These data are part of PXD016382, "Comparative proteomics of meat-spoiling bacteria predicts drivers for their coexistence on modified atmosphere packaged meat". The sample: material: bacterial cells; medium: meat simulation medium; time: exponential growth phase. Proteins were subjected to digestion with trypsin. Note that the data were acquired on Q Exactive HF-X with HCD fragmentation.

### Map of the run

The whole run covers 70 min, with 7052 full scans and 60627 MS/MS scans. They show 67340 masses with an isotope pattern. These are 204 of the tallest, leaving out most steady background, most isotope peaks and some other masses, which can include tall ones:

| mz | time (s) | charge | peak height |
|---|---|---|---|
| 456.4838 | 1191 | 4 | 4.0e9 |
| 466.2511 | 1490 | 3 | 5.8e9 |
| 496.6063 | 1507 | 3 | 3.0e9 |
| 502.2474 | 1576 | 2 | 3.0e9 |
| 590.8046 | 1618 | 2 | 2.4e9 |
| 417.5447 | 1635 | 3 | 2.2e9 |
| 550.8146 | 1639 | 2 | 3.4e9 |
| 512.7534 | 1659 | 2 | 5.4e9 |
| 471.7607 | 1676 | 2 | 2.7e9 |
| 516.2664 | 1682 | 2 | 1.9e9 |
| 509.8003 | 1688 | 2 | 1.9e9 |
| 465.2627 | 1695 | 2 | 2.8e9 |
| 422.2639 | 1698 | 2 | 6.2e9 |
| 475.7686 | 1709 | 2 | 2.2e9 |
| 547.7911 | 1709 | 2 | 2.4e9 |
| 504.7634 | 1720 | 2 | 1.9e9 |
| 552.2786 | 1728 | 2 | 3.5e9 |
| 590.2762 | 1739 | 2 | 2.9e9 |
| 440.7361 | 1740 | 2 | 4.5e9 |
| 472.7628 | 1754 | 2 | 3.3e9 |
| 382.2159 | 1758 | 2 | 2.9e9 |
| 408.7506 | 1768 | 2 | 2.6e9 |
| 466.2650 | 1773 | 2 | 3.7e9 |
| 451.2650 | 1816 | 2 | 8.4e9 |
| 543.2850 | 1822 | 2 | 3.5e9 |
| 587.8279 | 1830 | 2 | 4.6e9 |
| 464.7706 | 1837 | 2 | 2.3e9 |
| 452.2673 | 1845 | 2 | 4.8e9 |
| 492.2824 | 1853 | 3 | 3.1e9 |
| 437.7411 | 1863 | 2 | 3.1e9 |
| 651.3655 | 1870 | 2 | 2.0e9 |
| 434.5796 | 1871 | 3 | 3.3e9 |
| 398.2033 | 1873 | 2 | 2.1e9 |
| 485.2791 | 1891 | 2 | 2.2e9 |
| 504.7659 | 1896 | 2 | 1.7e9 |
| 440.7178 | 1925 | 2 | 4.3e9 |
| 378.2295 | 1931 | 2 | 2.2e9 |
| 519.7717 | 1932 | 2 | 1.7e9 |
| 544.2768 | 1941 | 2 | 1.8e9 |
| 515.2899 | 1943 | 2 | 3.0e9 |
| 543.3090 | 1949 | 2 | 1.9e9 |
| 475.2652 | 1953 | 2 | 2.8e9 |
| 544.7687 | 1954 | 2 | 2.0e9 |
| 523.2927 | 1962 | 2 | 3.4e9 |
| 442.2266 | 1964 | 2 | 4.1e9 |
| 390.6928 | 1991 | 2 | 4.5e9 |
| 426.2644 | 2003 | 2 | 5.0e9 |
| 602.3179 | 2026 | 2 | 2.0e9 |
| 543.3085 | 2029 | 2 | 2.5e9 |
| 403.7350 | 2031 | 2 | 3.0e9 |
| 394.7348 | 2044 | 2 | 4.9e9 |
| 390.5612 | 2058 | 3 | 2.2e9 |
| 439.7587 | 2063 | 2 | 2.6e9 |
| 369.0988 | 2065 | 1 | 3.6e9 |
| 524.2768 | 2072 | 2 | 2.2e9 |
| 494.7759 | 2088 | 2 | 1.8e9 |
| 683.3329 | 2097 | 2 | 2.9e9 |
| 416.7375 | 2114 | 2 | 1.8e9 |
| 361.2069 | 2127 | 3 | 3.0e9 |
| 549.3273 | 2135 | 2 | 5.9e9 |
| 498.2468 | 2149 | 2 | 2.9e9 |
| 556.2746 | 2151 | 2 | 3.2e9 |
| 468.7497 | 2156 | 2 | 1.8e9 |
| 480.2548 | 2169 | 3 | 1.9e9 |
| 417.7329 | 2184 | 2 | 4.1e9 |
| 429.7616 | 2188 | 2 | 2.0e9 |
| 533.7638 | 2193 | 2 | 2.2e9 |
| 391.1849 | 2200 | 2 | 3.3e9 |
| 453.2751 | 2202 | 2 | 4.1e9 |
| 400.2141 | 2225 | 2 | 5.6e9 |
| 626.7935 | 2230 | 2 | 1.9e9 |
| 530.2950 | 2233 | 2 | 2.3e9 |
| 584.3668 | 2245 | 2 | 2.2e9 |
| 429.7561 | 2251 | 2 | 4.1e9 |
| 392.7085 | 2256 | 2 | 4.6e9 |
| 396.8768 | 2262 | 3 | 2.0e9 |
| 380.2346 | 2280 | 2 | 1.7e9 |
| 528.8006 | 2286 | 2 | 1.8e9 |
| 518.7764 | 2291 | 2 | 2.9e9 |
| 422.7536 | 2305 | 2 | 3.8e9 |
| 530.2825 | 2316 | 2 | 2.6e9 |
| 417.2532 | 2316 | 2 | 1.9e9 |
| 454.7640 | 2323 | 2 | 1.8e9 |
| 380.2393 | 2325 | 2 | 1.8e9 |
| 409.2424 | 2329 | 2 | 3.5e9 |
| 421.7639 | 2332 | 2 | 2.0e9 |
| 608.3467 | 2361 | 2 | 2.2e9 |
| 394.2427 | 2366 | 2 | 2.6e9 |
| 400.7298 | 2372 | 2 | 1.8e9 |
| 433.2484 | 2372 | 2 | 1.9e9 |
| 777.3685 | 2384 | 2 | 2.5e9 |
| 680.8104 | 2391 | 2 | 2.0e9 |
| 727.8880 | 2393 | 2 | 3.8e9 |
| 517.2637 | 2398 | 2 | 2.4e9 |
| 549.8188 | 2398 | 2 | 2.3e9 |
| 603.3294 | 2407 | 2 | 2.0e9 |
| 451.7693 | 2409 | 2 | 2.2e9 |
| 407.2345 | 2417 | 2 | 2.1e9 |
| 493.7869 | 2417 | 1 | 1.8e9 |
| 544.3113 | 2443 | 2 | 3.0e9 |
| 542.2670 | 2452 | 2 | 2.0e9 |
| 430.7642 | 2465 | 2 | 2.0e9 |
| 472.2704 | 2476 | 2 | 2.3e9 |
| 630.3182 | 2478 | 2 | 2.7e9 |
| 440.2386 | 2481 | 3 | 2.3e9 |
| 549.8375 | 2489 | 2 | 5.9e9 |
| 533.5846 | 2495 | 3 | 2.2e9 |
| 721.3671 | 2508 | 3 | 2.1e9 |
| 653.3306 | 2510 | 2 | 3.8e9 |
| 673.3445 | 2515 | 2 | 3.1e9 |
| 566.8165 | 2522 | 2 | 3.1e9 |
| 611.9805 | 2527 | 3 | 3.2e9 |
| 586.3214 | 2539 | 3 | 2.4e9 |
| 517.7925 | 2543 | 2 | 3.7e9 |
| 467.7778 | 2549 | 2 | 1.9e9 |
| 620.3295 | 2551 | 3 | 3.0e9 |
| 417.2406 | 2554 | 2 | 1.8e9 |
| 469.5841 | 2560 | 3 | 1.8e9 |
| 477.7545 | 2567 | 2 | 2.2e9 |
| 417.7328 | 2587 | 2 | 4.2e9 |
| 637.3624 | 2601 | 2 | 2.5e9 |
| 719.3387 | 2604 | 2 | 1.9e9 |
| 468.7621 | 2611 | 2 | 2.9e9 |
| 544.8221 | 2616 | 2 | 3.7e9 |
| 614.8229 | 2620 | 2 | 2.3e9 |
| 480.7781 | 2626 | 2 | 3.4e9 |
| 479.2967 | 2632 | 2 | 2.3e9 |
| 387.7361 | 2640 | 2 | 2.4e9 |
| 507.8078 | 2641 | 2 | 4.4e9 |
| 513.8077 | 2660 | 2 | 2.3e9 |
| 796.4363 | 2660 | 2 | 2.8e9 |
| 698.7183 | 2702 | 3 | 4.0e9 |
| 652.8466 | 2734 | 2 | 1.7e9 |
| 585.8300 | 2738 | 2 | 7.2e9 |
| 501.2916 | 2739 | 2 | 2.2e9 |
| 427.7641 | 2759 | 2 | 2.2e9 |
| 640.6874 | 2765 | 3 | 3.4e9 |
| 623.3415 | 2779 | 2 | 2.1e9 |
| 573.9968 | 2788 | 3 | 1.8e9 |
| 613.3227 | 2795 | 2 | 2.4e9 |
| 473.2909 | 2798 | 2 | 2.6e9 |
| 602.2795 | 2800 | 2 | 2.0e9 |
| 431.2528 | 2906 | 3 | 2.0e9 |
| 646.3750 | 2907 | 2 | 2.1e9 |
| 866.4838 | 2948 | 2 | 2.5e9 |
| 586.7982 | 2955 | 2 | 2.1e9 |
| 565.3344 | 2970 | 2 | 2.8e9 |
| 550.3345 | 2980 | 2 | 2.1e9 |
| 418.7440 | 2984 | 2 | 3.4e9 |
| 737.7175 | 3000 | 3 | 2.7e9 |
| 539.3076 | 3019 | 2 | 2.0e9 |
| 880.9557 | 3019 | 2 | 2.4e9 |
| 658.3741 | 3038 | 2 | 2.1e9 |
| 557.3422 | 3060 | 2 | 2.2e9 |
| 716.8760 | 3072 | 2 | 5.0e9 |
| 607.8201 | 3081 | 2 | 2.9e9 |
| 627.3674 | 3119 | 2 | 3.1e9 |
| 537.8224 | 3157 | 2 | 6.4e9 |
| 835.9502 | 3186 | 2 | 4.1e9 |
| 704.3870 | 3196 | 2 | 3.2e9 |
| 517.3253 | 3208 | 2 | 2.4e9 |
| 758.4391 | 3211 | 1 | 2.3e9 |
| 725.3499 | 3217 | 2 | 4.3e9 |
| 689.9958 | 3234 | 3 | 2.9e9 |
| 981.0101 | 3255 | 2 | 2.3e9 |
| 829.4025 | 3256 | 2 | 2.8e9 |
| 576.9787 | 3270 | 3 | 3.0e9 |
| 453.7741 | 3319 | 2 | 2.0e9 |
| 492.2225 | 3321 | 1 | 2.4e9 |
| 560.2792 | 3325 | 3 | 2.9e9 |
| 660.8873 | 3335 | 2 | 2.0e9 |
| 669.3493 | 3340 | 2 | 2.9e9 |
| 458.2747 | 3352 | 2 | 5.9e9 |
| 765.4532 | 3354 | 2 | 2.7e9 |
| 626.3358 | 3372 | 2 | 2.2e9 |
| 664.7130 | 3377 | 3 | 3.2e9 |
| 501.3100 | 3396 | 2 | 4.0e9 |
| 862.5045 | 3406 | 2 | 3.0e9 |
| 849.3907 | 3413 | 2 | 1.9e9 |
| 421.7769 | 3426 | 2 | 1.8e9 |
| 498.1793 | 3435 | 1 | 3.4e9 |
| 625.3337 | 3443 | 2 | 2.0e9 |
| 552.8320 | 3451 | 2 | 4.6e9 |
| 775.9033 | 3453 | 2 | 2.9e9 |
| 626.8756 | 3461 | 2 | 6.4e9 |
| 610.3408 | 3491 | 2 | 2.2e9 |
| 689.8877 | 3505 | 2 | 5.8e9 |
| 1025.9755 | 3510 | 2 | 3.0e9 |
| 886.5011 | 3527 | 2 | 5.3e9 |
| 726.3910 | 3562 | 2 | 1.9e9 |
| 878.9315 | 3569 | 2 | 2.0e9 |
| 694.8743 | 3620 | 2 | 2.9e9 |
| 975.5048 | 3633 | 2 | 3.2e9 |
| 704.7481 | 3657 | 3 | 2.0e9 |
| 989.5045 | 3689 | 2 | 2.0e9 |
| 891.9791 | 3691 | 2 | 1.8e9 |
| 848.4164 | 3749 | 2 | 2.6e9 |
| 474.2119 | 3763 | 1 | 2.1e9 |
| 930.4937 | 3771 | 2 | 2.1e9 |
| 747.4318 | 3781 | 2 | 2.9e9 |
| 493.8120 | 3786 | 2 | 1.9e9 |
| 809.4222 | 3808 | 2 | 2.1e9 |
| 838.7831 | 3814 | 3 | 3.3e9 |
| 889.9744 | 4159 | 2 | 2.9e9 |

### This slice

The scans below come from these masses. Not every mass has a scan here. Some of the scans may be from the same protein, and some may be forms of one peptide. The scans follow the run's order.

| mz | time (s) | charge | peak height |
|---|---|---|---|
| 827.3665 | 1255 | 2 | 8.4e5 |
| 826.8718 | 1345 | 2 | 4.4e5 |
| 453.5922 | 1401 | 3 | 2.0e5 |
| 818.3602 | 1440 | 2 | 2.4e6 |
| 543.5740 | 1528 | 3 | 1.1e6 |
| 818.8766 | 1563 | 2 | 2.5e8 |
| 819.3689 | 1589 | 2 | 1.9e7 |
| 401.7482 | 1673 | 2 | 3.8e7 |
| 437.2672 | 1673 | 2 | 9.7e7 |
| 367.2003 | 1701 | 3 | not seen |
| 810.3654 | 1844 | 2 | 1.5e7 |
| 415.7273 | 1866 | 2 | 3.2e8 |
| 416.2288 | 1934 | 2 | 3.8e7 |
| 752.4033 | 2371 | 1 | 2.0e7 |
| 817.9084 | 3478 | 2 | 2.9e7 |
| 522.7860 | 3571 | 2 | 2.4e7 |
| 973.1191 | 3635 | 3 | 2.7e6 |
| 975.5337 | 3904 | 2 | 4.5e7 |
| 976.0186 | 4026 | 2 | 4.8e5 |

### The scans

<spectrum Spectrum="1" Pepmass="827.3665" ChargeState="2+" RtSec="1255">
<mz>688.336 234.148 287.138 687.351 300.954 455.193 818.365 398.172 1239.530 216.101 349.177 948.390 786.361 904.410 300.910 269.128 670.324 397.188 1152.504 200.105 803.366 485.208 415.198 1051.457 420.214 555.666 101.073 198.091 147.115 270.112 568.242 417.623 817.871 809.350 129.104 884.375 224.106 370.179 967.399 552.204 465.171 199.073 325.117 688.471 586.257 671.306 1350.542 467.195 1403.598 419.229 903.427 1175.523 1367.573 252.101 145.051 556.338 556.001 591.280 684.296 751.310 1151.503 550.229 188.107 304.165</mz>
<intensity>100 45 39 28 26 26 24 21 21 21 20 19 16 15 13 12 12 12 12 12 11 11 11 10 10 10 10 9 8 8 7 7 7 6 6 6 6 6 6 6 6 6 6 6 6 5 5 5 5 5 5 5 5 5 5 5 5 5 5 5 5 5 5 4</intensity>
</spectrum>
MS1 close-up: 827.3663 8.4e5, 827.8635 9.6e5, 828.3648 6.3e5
Hits:
- QSAQSTM[Oxidation]TDPGNAN[Deamidated]SK (confident, 98%)
Peak identities: 101.073 a1, 129.104 y1-H2O, 147.115 y1, 188.107 a2, 198.091 b2-H2O, 199.073 b2-NH3, 200.105 int AQ, 216.101 b2, 234.148 y2, 269.128 b3-H2O, 270.112 b3-NH3, 287.138 b3, 349.177 y3, 397.188 b4-H2O, 398.172 b4-NH3, 415.198 b4, 420.214 y4, 455.193 int PGNAN[Deamidated], 465.171 int TM[Oxidation]TD, 485.208 b5-NH3, 568.242 y11-NH3^2+, 586.257 b6-NH3, 591.280 y6, 670.324 y7-H2O, 671.306 y7-NH3, 684.296 y13^2+, 688.336 y7, 803.366 y8, 818.365 parent-H2O^2+, 904.410 y9, 948.390 b9-H2O, 1051.457 y10, 1152.504 y11, 1239.530 y12

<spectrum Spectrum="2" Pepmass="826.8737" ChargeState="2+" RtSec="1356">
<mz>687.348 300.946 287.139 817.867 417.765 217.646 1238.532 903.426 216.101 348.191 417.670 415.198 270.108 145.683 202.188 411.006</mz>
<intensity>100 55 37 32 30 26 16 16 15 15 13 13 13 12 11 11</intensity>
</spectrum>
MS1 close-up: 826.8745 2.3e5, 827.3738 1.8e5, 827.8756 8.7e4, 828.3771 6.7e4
Relative to scan 1, the neutral mass is about 0.99 Da lighter. The peaks in common include that scan's b2, b3 and b4. Shifted by that mass: that scan's y3 to 348.191, y7 to 687.348, y9 to 903.426.
Hits:
- QSAQSTM[Oxidation]TDPGNANSK (probable, 90%)
Peak identities: 216.101 b2, 270.108 b3-NH3, 287.139 b3, 348.191 y3, 415.198 b4, 687.348 y7, 817.867 parent-H2O^2+, 903.426 y9

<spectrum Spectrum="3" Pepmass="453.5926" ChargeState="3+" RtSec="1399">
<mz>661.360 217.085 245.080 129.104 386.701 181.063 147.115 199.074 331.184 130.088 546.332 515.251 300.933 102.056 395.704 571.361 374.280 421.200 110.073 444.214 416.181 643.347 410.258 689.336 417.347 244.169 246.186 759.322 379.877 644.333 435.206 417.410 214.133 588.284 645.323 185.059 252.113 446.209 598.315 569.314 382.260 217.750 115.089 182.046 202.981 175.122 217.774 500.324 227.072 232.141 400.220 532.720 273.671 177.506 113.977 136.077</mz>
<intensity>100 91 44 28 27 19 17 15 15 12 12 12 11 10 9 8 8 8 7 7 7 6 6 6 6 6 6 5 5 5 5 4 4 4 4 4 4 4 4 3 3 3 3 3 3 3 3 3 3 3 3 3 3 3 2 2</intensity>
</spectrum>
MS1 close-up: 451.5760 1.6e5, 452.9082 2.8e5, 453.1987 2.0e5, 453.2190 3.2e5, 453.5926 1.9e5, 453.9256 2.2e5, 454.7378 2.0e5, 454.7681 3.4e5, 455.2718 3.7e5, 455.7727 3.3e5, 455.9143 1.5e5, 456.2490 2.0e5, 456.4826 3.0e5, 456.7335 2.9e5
Hits: unassigned

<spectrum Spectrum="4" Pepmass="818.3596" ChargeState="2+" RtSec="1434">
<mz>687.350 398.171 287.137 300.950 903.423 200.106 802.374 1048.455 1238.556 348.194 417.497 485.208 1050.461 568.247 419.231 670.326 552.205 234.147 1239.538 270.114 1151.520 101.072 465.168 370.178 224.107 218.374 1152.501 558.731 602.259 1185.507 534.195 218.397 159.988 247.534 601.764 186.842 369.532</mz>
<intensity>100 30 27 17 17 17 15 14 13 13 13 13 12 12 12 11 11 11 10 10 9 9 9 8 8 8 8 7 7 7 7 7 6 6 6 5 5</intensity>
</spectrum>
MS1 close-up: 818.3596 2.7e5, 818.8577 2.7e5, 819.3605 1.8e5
Relative to scan 2, the neutral mass is about 17.03 Da lighter. Recurring here: that scan's y3, y7 and y9. Moved by the same mass: that scan's b3 to 270.114, b4 to 398.171.
Hits:
- [Gln->pyro-Glu]-QSAQSTM[Oxidation]TDPGNANSK (confident, 99%)
Peak identities: 101.072 immonium Q, 200.106 int AQ, 234.147 y2, 270.114 b3, 287.137 int SAQ, 348.194 y3, 370.178 a4, 398.171 b4, 419.231 y4, 465.168 int TM[Oxidation]TD, 485.208 b5, 568.247 b6-H2O, 670.326 y7-NH3, 687.350 y7, 802.374 y8, 903.423 y9, 1050.461 y10, 1151.520 y11, 1238.556 y12

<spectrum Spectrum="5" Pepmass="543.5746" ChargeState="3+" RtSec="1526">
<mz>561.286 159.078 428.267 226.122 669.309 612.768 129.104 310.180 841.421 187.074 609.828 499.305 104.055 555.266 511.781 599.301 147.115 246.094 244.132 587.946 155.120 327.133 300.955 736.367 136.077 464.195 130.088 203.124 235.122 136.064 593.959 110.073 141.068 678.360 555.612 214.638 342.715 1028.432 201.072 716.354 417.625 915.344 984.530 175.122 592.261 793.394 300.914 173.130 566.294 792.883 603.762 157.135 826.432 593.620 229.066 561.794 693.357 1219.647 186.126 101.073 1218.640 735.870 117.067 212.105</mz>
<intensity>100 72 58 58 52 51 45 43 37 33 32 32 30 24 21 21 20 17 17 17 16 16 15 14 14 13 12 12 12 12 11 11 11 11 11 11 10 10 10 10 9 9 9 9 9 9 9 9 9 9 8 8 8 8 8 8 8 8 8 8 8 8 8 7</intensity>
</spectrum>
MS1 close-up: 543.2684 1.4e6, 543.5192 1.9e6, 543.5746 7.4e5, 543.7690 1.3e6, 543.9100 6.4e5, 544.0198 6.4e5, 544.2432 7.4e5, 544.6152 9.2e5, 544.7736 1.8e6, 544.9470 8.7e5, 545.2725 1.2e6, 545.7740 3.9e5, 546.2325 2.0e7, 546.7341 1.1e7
Hits: unassigned

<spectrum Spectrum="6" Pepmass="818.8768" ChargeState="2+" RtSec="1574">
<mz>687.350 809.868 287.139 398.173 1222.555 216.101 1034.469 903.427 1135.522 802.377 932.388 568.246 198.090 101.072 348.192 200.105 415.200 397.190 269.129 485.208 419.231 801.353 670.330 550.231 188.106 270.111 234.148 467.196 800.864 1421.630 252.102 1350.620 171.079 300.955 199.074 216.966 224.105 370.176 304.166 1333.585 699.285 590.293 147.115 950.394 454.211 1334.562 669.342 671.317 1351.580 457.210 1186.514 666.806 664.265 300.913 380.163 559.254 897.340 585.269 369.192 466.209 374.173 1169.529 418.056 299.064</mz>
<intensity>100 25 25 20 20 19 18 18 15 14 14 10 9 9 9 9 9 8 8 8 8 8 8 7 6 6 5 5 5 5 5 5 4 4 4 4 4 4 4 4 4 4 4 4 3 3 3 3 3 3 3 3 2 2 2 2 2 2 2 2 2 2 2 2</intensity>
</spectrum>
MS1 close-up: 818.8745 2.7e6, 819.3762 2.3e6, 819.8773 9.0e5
Against scan 2, this peptide measures about 15.99 Da lighter. Recurring here: that scan's b2, b3, b4, y3, y7 and y9.
Hits:
- QSAQSTMTDPGNANSK (confident, 99%)
Peak identities: 101.072 a1, 147.115 y1, 188.106 a2, 198.090 b2-H2O, 199.074 b2-NH3, 200.105 int AQ, 216.101 b2, 234.148 y2, 269.129 b3-H2O, 270.111 b3-NH3, 287.139 b3, 348.192 y3, 374.173 int SAQS, 397.190 b4-H2O, 398.173 b4-NH3, 415.200 b4, 419.231 y4, 454.211 int PGNAN, 485.208 b5-NH3, 559.254 y11-H2O^2+, 585.269 b6-H2O, 590.293 y6, 666.806 y13-H2O^2+, 669.342 y7-H2O, 670.330 y7-NH3, 687.350 y7, 802.377 y8, 809.868 parent-H2O^2+, 903.427 y9, 932.388 b9-H2O, 950.394 b9, 1034.469 y10, 1135.522 y11, 1222.555 y12, 1333.585 y13-NH3, 1350.620 y13, 1421.630 y14

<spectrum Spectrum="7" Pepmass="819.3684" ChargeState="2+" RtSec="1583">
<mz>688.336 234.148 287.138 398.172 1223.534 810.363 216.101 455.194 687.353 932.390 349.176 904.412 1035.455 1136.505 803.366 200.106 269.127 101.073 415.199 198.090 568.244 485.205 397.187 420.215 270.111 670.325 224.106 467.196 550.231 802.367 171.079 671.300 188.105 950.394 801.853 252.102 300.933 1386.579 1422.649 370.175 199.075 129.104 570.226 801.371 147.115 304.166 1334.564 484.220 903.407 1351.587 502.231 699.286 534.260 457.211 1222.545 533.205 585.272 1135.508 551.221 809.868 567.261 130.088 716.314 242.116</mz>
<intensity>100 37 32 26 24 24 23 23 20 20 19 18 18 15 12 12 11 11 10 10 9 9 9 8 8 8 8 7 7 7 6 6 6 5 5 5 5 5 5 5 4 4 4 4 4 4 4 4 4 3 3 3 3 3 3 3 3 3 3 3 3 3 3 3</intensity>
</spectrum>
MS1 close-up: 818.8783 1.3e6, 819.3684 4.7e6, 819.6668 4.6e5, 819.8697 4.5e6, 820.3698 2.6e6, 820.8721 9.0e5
Compared with scan 6, this peptide measures about 0.98 Da heavier. Recurring here: that scan's b2, b3, b4, b9, y1 and y2. Moved by the same mass: that scan's y3 to 349.176, y4 to 420.215, y7 to 688.336, y8 to 803.366, y9 to 904.412.
Hits:
- QSAQSTMTDPGNAN[Deamidated]SK (confident, 99%)
Peak identities: 101.073 a1, 129.104 y1-H2O, 130.088 y1-NH3, 147.115 y1, 188.105 a2, 198.090 b2-H2O, 199.075 b2-NH3, 200.106 int AQ, 216.101 b2, 234.148 y2, 269.127 b3-H2O, 270.111 b3-NH3, 287.138 b3, 349.176 y3, 397.187 b4-H2O, 398.172 b4-NH3, 415.199 b4, 420.215 y4, 455.194 int PGNAN[Deamidated], 484.220 b5-H2O, 485.205 b5-NH3, 502.231 b5, 534.260 y5, 585.272 b6-H2O, 670.325 y7-H2O, 688.336 y7, 716.314 b7-H2O, 803.366 y8, 810.363 parent-H2O^2+, 904.412 y9, 932.390 b9-H2O, 950.394 b9, 1035.455 y10, 1136.505 y11, 1223.534 y12, 1334.564 y13-NH3, 1351.587 y13, 1386.579 b14-H2O, 1422.649 y14

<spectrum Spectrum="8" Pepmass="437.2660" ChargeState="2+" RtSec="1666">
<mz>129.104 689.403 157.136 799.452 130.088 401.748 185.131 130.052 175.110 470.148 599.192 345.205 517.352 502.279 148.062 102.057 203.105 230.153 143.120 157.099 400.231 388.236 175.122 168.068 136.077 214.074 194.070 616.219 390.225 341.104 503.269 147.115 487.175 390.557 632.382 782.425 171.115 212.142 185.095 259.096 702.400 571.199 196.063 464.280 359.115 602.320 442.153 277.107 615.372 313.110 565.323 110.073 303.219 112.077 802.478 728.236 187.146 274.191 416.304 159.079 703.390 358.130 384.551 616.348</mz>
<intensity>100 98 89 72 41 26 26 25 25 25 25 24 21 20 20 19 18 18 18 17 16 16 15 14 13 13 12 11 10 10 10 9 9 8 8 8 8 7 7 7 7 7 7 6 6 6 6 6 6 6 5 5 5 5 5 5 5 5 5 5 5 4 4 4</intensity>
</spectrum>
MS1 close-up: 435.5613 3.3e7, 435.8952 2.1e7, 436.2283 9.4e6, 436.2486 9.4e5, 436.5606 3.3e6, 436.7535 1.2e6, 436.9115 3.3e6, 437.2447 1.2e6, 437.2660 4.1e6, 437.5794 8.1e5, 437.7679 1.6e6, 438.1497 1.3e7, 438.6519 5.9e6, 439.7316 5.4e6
Hits:
- ALGDTIKR (confident, 99%)
Peak identities: 157.136 a2, 175.122 y1, 185.131 b2, 303.219 y2, 345.205 y6^2+, 401.748 y7^2+, 416.304 y3, 517.352 y4, 632.382 y5, 689.403 y6

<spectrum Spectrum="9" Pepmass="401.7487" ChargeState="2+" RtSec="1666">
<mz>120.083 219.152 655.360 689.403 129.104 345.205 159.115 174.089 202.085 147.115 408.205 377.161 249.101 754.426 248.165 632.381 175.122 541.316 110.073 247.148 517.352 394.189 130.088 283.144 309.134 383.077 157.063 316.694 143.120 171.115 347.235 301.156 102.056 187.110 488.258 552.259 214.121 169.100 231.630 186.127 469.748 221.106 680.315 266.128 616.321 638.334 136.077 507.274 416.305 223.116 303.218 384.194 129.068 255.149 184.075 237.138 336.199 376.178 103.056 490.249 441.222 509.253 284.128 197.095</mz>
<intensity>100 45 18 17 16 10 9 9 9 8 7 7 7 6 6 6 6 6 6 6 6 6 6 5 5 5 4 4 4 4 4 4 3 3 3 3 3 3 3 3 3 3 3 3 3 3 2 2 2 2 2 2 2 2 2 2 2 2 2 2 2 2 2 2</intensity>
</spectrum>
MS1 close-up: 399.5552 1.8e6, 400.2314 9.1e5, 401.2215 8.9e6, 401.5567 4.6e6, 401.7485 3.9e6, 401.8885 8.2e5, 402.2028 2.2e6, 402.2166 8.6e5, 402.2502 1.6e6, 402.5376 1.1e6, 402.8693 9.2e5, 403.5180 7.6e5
Relative to scan 8, the neutral mass is about 71.03 Da lighter. The two peak together, so the shorter may have broken off the longer in the ion source. Recurring here: scan 8's y1, y2, y3, y4, y5, y6 and y6^2+.
Hits:
- LGDTIKR (likely, 80%)
- IGDKKNK (unlikely, 10%)
The fragments do not clearly separate these candidates.
Peak identities (best match): 143.120 a2, 171.115 b2, 175.122 y1, 303.218 y2, 316.694 y5^2+, 336.199 y6-H2O^2+, 345.205 y6^2+, 416.305 y3, 517.352 y4, 632.381 y5, 689.403 y6

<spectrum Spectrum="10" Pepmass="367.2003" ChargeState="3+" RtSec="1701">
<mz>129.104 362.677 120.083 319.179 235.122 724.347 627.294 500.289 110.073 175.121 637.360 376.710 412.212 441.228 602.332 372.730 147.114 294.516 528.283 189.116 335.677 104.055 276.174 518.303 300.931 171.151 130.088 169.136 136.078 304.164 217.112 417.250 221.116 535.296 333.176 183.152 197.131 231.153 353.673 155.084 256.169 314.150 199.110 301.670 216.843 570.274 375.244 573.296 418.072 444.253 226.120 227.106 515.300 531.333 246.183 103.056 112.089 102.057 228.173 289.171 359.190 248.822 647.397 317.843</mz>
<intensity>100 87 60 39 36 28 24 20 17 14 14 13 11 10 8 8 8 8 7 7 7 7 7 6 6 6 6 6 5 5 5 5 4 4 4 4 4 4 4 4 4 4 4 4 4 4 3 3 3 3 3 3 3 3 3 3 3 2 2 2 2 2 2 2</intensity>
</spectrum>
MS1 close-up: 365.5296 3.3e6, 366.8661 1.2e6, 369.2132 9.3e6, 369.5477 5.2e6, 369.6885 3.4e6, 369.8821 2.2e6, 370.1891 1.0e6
Hits:
- FKVPGEHER via the M+1 peak (confident, 99%)
Peak identities: 102.057 immonium E, 110.073 immonium H, 112.089 immonium R-NH3, 120.083 immonium F, 155.084 int PG, 169.136 int VP-CO, 175.121 y1, 197.131 int VP, 221.116 y3^2+, 228.173 int KV, 276.174 b2, 304.164 y2, 314.150 y5^2+, 317.843 y8^3+, 353.673 y6-H2O^2+, 362.677 y6^2+, 375.244 b3, 412.212 y7^2+, 441.228 y3, 570.274 y4, 627.294 y5, 724.347 y6

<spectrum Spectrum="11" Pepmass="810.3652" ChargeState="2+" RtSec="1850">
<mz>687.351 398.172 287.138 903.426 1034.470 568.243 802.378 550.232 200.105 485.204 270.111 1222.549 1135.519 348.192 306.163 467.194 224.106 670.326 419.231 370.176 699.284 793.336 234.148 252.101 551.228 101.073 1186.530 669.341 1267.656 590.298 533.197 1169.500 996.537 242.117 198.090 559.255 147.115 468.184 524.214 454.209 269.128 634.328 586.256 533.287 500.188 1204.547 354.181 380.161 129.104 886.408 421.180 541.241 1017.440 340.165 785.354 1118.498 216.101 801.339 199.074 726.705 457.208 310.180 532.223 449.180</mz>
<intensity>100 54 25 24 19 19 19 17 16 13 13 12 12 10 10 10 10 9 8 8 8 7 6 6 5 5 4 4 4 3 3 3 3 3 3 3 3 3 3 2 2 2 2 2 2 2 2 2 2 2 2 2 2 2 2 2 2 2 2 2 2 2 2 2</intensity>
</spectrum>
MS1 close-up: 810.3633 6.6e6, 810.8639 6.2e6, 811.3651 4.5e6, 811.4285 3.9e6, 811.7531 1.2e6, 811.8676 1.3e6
Against scan 4, the neutral mass is about 15.99 Da lighter. Recurring here: that scan's b4, b5, y2, y3, y4, y7, y8 and y9. Shifted by that mass: scan 4's y10 to 1034.470, y11 to 1135.519, y12 to 1222.549.
Hits:
- [Gln->pyro-Glu]-QSAQSTMTDPGNANSK (confident, 99%)
Peak identities: 101.073 immonium Q, 129.104 y1-H2O, 147.115 y1, 198.090 int QS-H2O, 199.074 b2, 200.105 int AQ, 216.101 int QS, 234.148 y2, 242.117 a3, 252.101 b3-H2O, 269.128 int PGN, 270.111 b3, 287.138 int SAQ, 340.165 int PGNA, 348.192 y3, 370.176 a4, 380.161 b4-H2O, 398.172 b4, 419.231 y4, 421.180 int STMT, 454.209 int PGNAN, 457.208 a5, 467.194 b5-H2O, 485.204 b5, 541.241 int PGNANS, 559.255 y11-H2O^2+, 568.243 b6-H2O, 586.256 b6, 590.298 y6, 669.341 y7-H2O, 670.326 y7-NH3, 687.351 y7, 699.284 b7-H2O, 785.354 y8-NH3, 802.378 y8, 886.408 y9-NH3, 903.426 y9, 1017.440 y10-NH3, 1034.470 y10, 1118.498 y11-NH3, 1135.519 y11, 1204.547 y12-H2O, 1222.549 y12

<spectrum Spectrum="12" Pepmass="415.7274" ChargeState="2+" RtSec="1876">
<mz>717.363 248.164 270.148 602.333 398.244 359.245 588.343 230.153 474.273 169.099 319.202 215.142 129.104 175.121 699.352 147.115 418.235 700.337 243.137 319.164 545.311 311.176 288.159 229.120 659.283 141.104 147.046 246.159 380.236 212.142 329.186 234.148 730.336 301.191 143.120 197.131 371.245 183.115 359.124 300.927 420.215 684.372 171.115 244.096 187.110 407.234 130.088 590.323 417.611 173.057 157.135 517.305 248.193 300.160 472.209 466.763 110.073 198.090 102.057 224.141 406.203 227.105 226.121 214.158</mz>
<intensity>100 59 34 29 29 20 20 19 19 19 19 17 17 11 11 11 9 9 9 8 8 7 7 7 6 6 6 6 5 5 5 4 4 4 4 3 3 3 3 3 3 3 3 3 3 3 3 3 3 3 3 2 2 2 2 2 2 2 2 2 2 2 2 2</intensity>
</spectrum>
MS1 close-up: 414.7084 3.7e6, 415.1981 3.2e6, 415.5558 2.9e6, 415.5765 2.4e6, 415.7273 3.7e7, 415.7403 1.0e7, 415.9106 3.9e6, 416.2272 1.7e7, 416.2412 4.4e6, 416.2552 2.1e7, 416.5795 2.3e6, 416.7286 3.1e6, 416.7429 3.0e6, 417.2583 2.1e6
Hits:
- IDGAGELR (probable, 85%)
Peak identities: 102.057 immonium E, 175.121 y1, 229.120 b2, 244.096 int DGA, 300.160 int GEL, 474.273 y4, 545.311 y5, 602.333 y6, 699.352 y7-H2O, 700.337 y7-NH3, 717.363 y7
Further peaks fit a co-eluting peptide: LEAVVGDK, 2+, precursor 415.74. Ions: 147.115 y1, 243.137 b2, 319.164 y3, 418.235 y4, 517.305 y5, 588.343 y6

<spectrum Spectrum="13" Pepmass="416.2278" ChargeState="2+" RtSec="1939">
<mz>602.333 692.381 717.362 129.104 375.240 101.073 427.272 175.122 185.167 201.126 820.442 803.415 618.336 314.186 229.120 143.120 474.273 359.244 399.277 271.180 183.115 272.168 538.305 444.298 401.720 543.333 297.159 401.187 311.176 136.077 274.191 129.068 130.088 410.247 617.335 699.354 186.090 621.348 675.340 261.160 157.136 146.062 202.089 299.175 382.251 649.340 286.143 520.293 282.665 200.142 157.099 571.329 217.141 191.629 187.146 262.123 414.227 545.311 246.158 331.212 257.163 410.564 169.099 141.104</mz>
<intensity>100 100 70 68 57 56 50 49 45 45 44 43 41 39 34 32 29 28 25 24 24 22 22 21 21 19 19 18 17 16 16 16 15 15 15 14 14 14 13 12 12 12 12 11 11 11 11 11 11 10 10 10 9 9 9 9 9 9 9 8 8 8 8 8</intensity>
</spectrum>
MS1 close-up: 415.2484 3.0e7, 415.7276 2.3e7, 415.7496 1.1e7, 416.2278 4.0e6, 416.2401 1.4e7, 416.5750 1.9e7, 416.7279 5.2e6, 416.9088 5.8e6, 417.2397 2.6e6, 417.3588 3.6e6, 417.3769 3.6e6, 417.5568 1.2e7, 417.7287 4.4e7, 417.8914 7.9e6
Hits:
- IDGAGELR via the M+1 peak (confident, 99%)
Peak identities: 175.122 y1, 186.090 int GAG, 201.126 a2, 229.120 b2, 271.180 y2-NH3, 286.143 b3, 474.273 y4, 545.311 y5, 602.333 y6, 699.354 y7-H2O, 717.362 y7

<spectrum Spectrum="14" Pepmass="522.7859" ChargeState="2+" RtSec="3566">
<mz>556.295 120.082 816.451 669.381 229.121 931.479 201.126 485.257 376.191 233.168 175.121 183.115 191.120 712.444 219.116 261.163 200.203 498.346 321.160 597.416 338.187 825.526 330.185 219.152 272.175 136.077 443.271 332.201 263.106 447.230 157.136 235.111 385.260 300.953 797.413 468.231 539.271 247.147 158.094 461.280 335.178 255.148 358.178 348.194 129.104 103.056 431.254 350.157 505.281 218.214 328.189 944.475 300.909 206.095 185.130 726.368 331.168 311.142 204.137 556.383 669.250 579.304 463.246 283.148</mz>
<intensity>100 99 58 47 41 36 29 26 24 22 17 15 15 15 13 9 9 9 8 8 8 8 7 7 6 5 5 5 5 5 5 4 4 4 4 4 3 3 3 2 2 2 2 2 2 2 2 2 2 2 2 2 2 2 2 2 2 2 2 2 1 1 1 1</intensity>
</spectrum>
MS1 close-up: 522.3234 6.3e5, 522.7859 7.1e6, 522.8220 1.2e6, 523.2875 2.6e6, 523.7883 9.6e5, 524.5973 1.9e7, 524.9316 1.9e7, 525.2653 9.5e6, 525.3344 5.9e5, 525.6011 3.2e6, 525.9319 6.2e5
Hits:
- LDFLAFYR (confident, 99%)
Peak identities: 120.082 immonium F, 136.077 immonium Y, 157.136 int LA-CO, 158.094 y1-NH3, 175.121 y1, 185.130 int LA, 201.126 a2, 229.121 b2, 233.168 int FL-CO, 235.111 int DF-CO, 261.163 int FL, 263.106 int DF, 283.148 int FY-CO, 311.142 int FY, 321.160 y2-NH3, 338.187 y2, 348.194 a3, 358.178 b3-H2O, 376.191 b3, 468.231 y3-NH3, 485.257 y3, 539.271 y4-NH3, 556.295 y4, 669.381 y5, 816.451 y6, 931.479 y7
Further peaks fit a co-eluting peptide: AFIDVLIPR, 2+, precursor 522.32. Ions: 219.116 b2, 272.175 y2, 332.201 b3, 385.260 y3, 447.230 b4, 498.346 y4, 597.416 y5, 712.444 y6, 825.526 y7

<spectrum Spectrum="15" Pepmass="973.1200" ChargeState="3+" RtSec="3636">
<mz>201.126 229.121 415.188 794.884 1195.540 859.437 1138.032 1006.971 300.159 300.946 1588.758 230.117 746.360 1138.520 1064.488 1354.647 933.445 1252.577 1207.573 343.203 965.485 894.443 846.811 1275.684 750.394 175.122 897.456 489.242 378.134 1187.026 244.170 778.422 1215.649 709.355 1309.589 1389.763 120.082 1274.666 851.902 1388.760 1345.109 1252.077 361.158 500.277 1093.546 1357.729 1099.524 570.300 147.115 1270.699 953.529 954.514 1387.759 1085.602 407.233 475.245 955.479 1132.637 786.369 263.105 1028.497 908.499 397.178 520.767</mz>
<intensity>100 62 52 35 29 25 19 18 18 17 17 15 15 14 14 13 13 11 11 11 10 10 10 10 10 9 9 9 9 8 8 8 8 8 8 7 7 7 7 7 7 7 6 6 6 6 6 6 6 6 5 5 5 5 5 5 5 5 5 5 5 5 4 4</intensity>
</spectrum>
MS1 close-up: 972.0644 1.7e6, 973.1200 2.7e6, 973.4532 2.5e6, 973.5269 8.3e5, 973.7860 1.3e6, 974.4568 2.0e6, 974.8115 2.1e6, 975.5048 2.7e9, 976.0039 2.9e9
Hits:
- DIADIDFDFYNPHFNQAGQSFNWR (confident, 99%)
Peak identities: 120.082 immonium F, 175.122 y1, 201.126 a2, 229.121 b2, 263.105 int DF, 300.159 b3, 378.134 int DFD, 397.178 b4-H2O, 415.188 b4, 475.245 y3, 709.355 y5, 746.360 y12^2+, 786.369 y13-NH3^2+, 794.884 y13^2+, 851.902 y14^2+, 894.443 y7, 933.445 y15^2+, 965.485 y8, 1006.971 y16^2+, 1064.488 y17^2+, 1093.546 y9, 1138.032 y18^2+, 1187.026 y19-NH3^2+, 1195.540 y19^2+, 1207.573 y10, 1252.077 y20^2+, 1252.577 y20^2+ isotope, 1309.589 y21^2+, 1345.109 y22^2+, 1354.647 y11, 1588.758 y13

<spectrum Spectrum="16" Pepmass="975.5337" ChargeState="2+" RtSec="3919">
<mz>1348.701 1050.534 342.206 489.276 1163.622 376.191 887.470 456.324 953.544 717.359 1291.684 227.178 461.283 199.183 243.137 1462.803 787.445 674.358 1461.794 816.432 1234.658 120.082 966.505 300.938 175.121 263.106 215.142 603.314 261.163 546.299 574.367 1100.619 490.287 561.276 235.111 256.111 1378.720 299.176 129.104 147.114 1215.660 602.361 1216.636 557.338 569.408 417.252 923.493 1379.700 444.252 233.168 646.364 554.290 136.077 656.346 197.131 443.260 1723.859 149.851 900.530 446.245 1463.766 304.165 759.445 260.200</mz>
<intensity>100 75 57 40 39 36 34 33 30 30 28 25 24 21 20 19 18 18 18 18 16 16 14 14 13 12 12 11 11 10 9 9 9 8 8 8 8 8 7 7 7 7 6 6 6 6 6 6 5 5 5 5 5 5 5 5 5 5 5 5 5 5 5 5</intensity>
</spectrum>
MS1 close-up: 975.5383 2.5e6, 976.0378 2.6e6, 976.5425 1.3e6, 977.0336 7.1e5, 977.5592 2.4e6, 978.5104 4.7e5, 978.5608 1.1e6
Hits:
- ILDFLGGAIYAVNGEIER (confident, 99%)
Peak identities: 120.082 immonium F, 136.077 immonium Y, 175.121 y1, 199.183 a2, 215.142 int EI-CO, 227.178 b2, 233.168 int FL-CO, 235.111 int YA, 243.137 int EI, 261.163 int FL, 263.106 int DF, 299.176 int LGGA, 304.165 y2, 342.206 b3, 376.191 int LDF, 417.252 y3, 461.283 a4, 489.276 b4, 546.299 y4, 574.367 a5, 602.361 b5, 603.314 y5, 717.359 y6, 759.445 a8, 787.445 b8, 816.432 y7, 887.470 y8, 900.530 b9, 1050.534 y9, 1163.622 y10, 1216.636 y11-H2O, 1234.658 y11, 1291.684 y12, 1348.701 y13, 1461.794 y14, 1462.803 y14 isotope

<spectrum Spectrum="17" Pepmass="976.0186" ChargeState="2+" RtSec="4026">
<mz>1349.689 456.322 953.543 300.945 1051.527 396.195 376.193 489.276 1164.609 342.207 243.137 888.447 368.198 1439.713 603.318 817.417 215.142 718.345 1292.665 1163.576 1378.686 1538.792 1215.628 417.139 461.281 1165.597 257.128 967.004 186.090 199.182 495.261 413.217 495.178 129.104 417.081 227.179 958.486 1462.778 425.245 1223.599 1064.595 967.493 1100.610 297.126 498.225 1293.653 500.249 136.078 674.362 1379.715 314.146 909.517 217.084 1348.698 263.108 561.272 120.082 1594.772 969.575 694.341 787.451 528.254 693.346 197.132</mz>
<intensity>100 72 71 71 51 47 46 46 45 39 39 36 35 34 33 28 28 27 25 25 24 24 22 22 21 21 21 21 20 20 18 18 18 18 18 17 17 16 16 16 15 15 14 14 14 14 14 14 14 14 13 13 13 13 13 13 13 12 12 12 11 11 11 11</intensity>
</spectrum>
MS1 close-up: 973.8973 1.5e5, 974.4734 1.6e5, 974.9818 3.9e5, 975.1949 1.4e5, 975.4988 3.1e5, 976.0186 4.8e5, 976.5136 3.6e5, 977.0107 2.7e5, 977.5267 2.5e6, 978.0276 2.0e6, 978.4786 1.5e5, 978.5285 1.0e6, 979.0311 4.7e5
Against scan 16, this peptide measures about 0.97 Da heavier. Recurring here: scan 16's b2, b3, b4, b8 and y5. Shifted by that mass: that scan's y6 to 718.345, y7 to 817.417, y8 to 888.447, y9 to 1051.527, y10 to 1164.609.
Hits:
- ILDFLGGAIYAVN[Deamidated]GEIER (confident, 99%)
Peak identities: 120.082 immonium F, 136.078 immonium Y, 186.090 int GGA, 199.182 a2, 227.179 b2, 342.207 b3, 376.193 int LDF, 461.281 a4, 489.276 b4, 603.318 y5, 718.345 y6, 787.451 b8, 817.417 y7, 888.447 y8, 1051.527 y9, 1164.609 y10, 1292.665 y12, 1349.689 y13, 1462.778 y14

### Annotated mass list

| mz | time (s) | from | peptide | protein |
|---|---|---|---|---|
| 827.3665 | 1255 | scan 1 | QSAQSTM[Oxidation]TDPGNAN[Deamidated]SK | sepF |
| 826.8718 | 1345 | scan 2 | QSAQSTM[Oxidation]TDPGNANSK | sepF |
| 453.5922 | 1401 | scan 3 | unassigned | - |
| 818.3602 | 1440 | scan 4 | [Gln->pyro-Glu]-QSAQSTM[Oxidation]TDPGNANSK | sepF |
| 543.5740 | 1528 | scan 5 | unassigned | - |
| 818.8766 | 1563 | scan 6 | QSAQSTMTDPGNANSK | sepF |
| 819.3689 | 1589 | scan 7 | QSAQSTMTDPGNAN[Deamidated]SK | sepF |
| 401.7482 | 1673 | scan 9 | LGDTIKR (uncertain) | sepF, if the peptide is right |
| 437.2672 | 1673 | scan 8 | ALGDTIKR | sepF |
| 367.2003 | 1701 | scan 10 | FKVPGEHER via the M+1 peak | Phosphoesterase (A0AB35FWZ8) |
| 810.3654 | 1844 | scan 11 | [Gln->pyro-Glu]-QSAQSTMTDPGNANSK | sepF |
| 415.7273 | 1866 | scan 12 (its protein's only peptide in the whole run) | IDGAGELR | Carbohydrate ABC transporter permease (A0A2R7ZUC3) (rests on one peptide) |
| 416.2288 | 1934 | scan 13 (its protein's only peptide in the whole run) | IDGAGELR via the M+1 peak | Carbohydrate ABC transporter permease (A0A2R7ZUC3) (rests on one peptide) |
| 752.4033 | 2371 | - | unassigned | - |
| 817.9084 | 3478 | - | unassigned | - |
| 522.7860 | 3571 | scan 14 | LDFLAFYR | Phosphoesterase (A0AB35FWZ8) |
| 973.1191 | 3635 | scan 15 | DIADIDFDFYNPHFNQAGQSFNWR | Phosphoesterase (A0AB35FWZ8) |
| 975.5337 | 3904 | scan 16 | ILDFLGGAIYAVNGEIER | sepF |
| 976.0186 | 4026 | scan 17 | ILDFLGGAIYAVN[Deamidated]GEIER | sepF |

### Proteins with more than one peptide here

- Scans 1, 2, 4, 6, 7, 8, 11, 16 and 17: 3 peptides of Cell division protein SepF (sepF, A0AB35FY85). These scans cover residues 2-9, 52-67 and 107-124 of its 153 residues. Scan 9 may belong here too.
- Scans 10, 14 and 15: 3 peptides of Phosphoesterase (KII88_00630, A0AB35FWZ8). These scans cover residues 6-13, 45-68 and 116-124 of its 148 residues.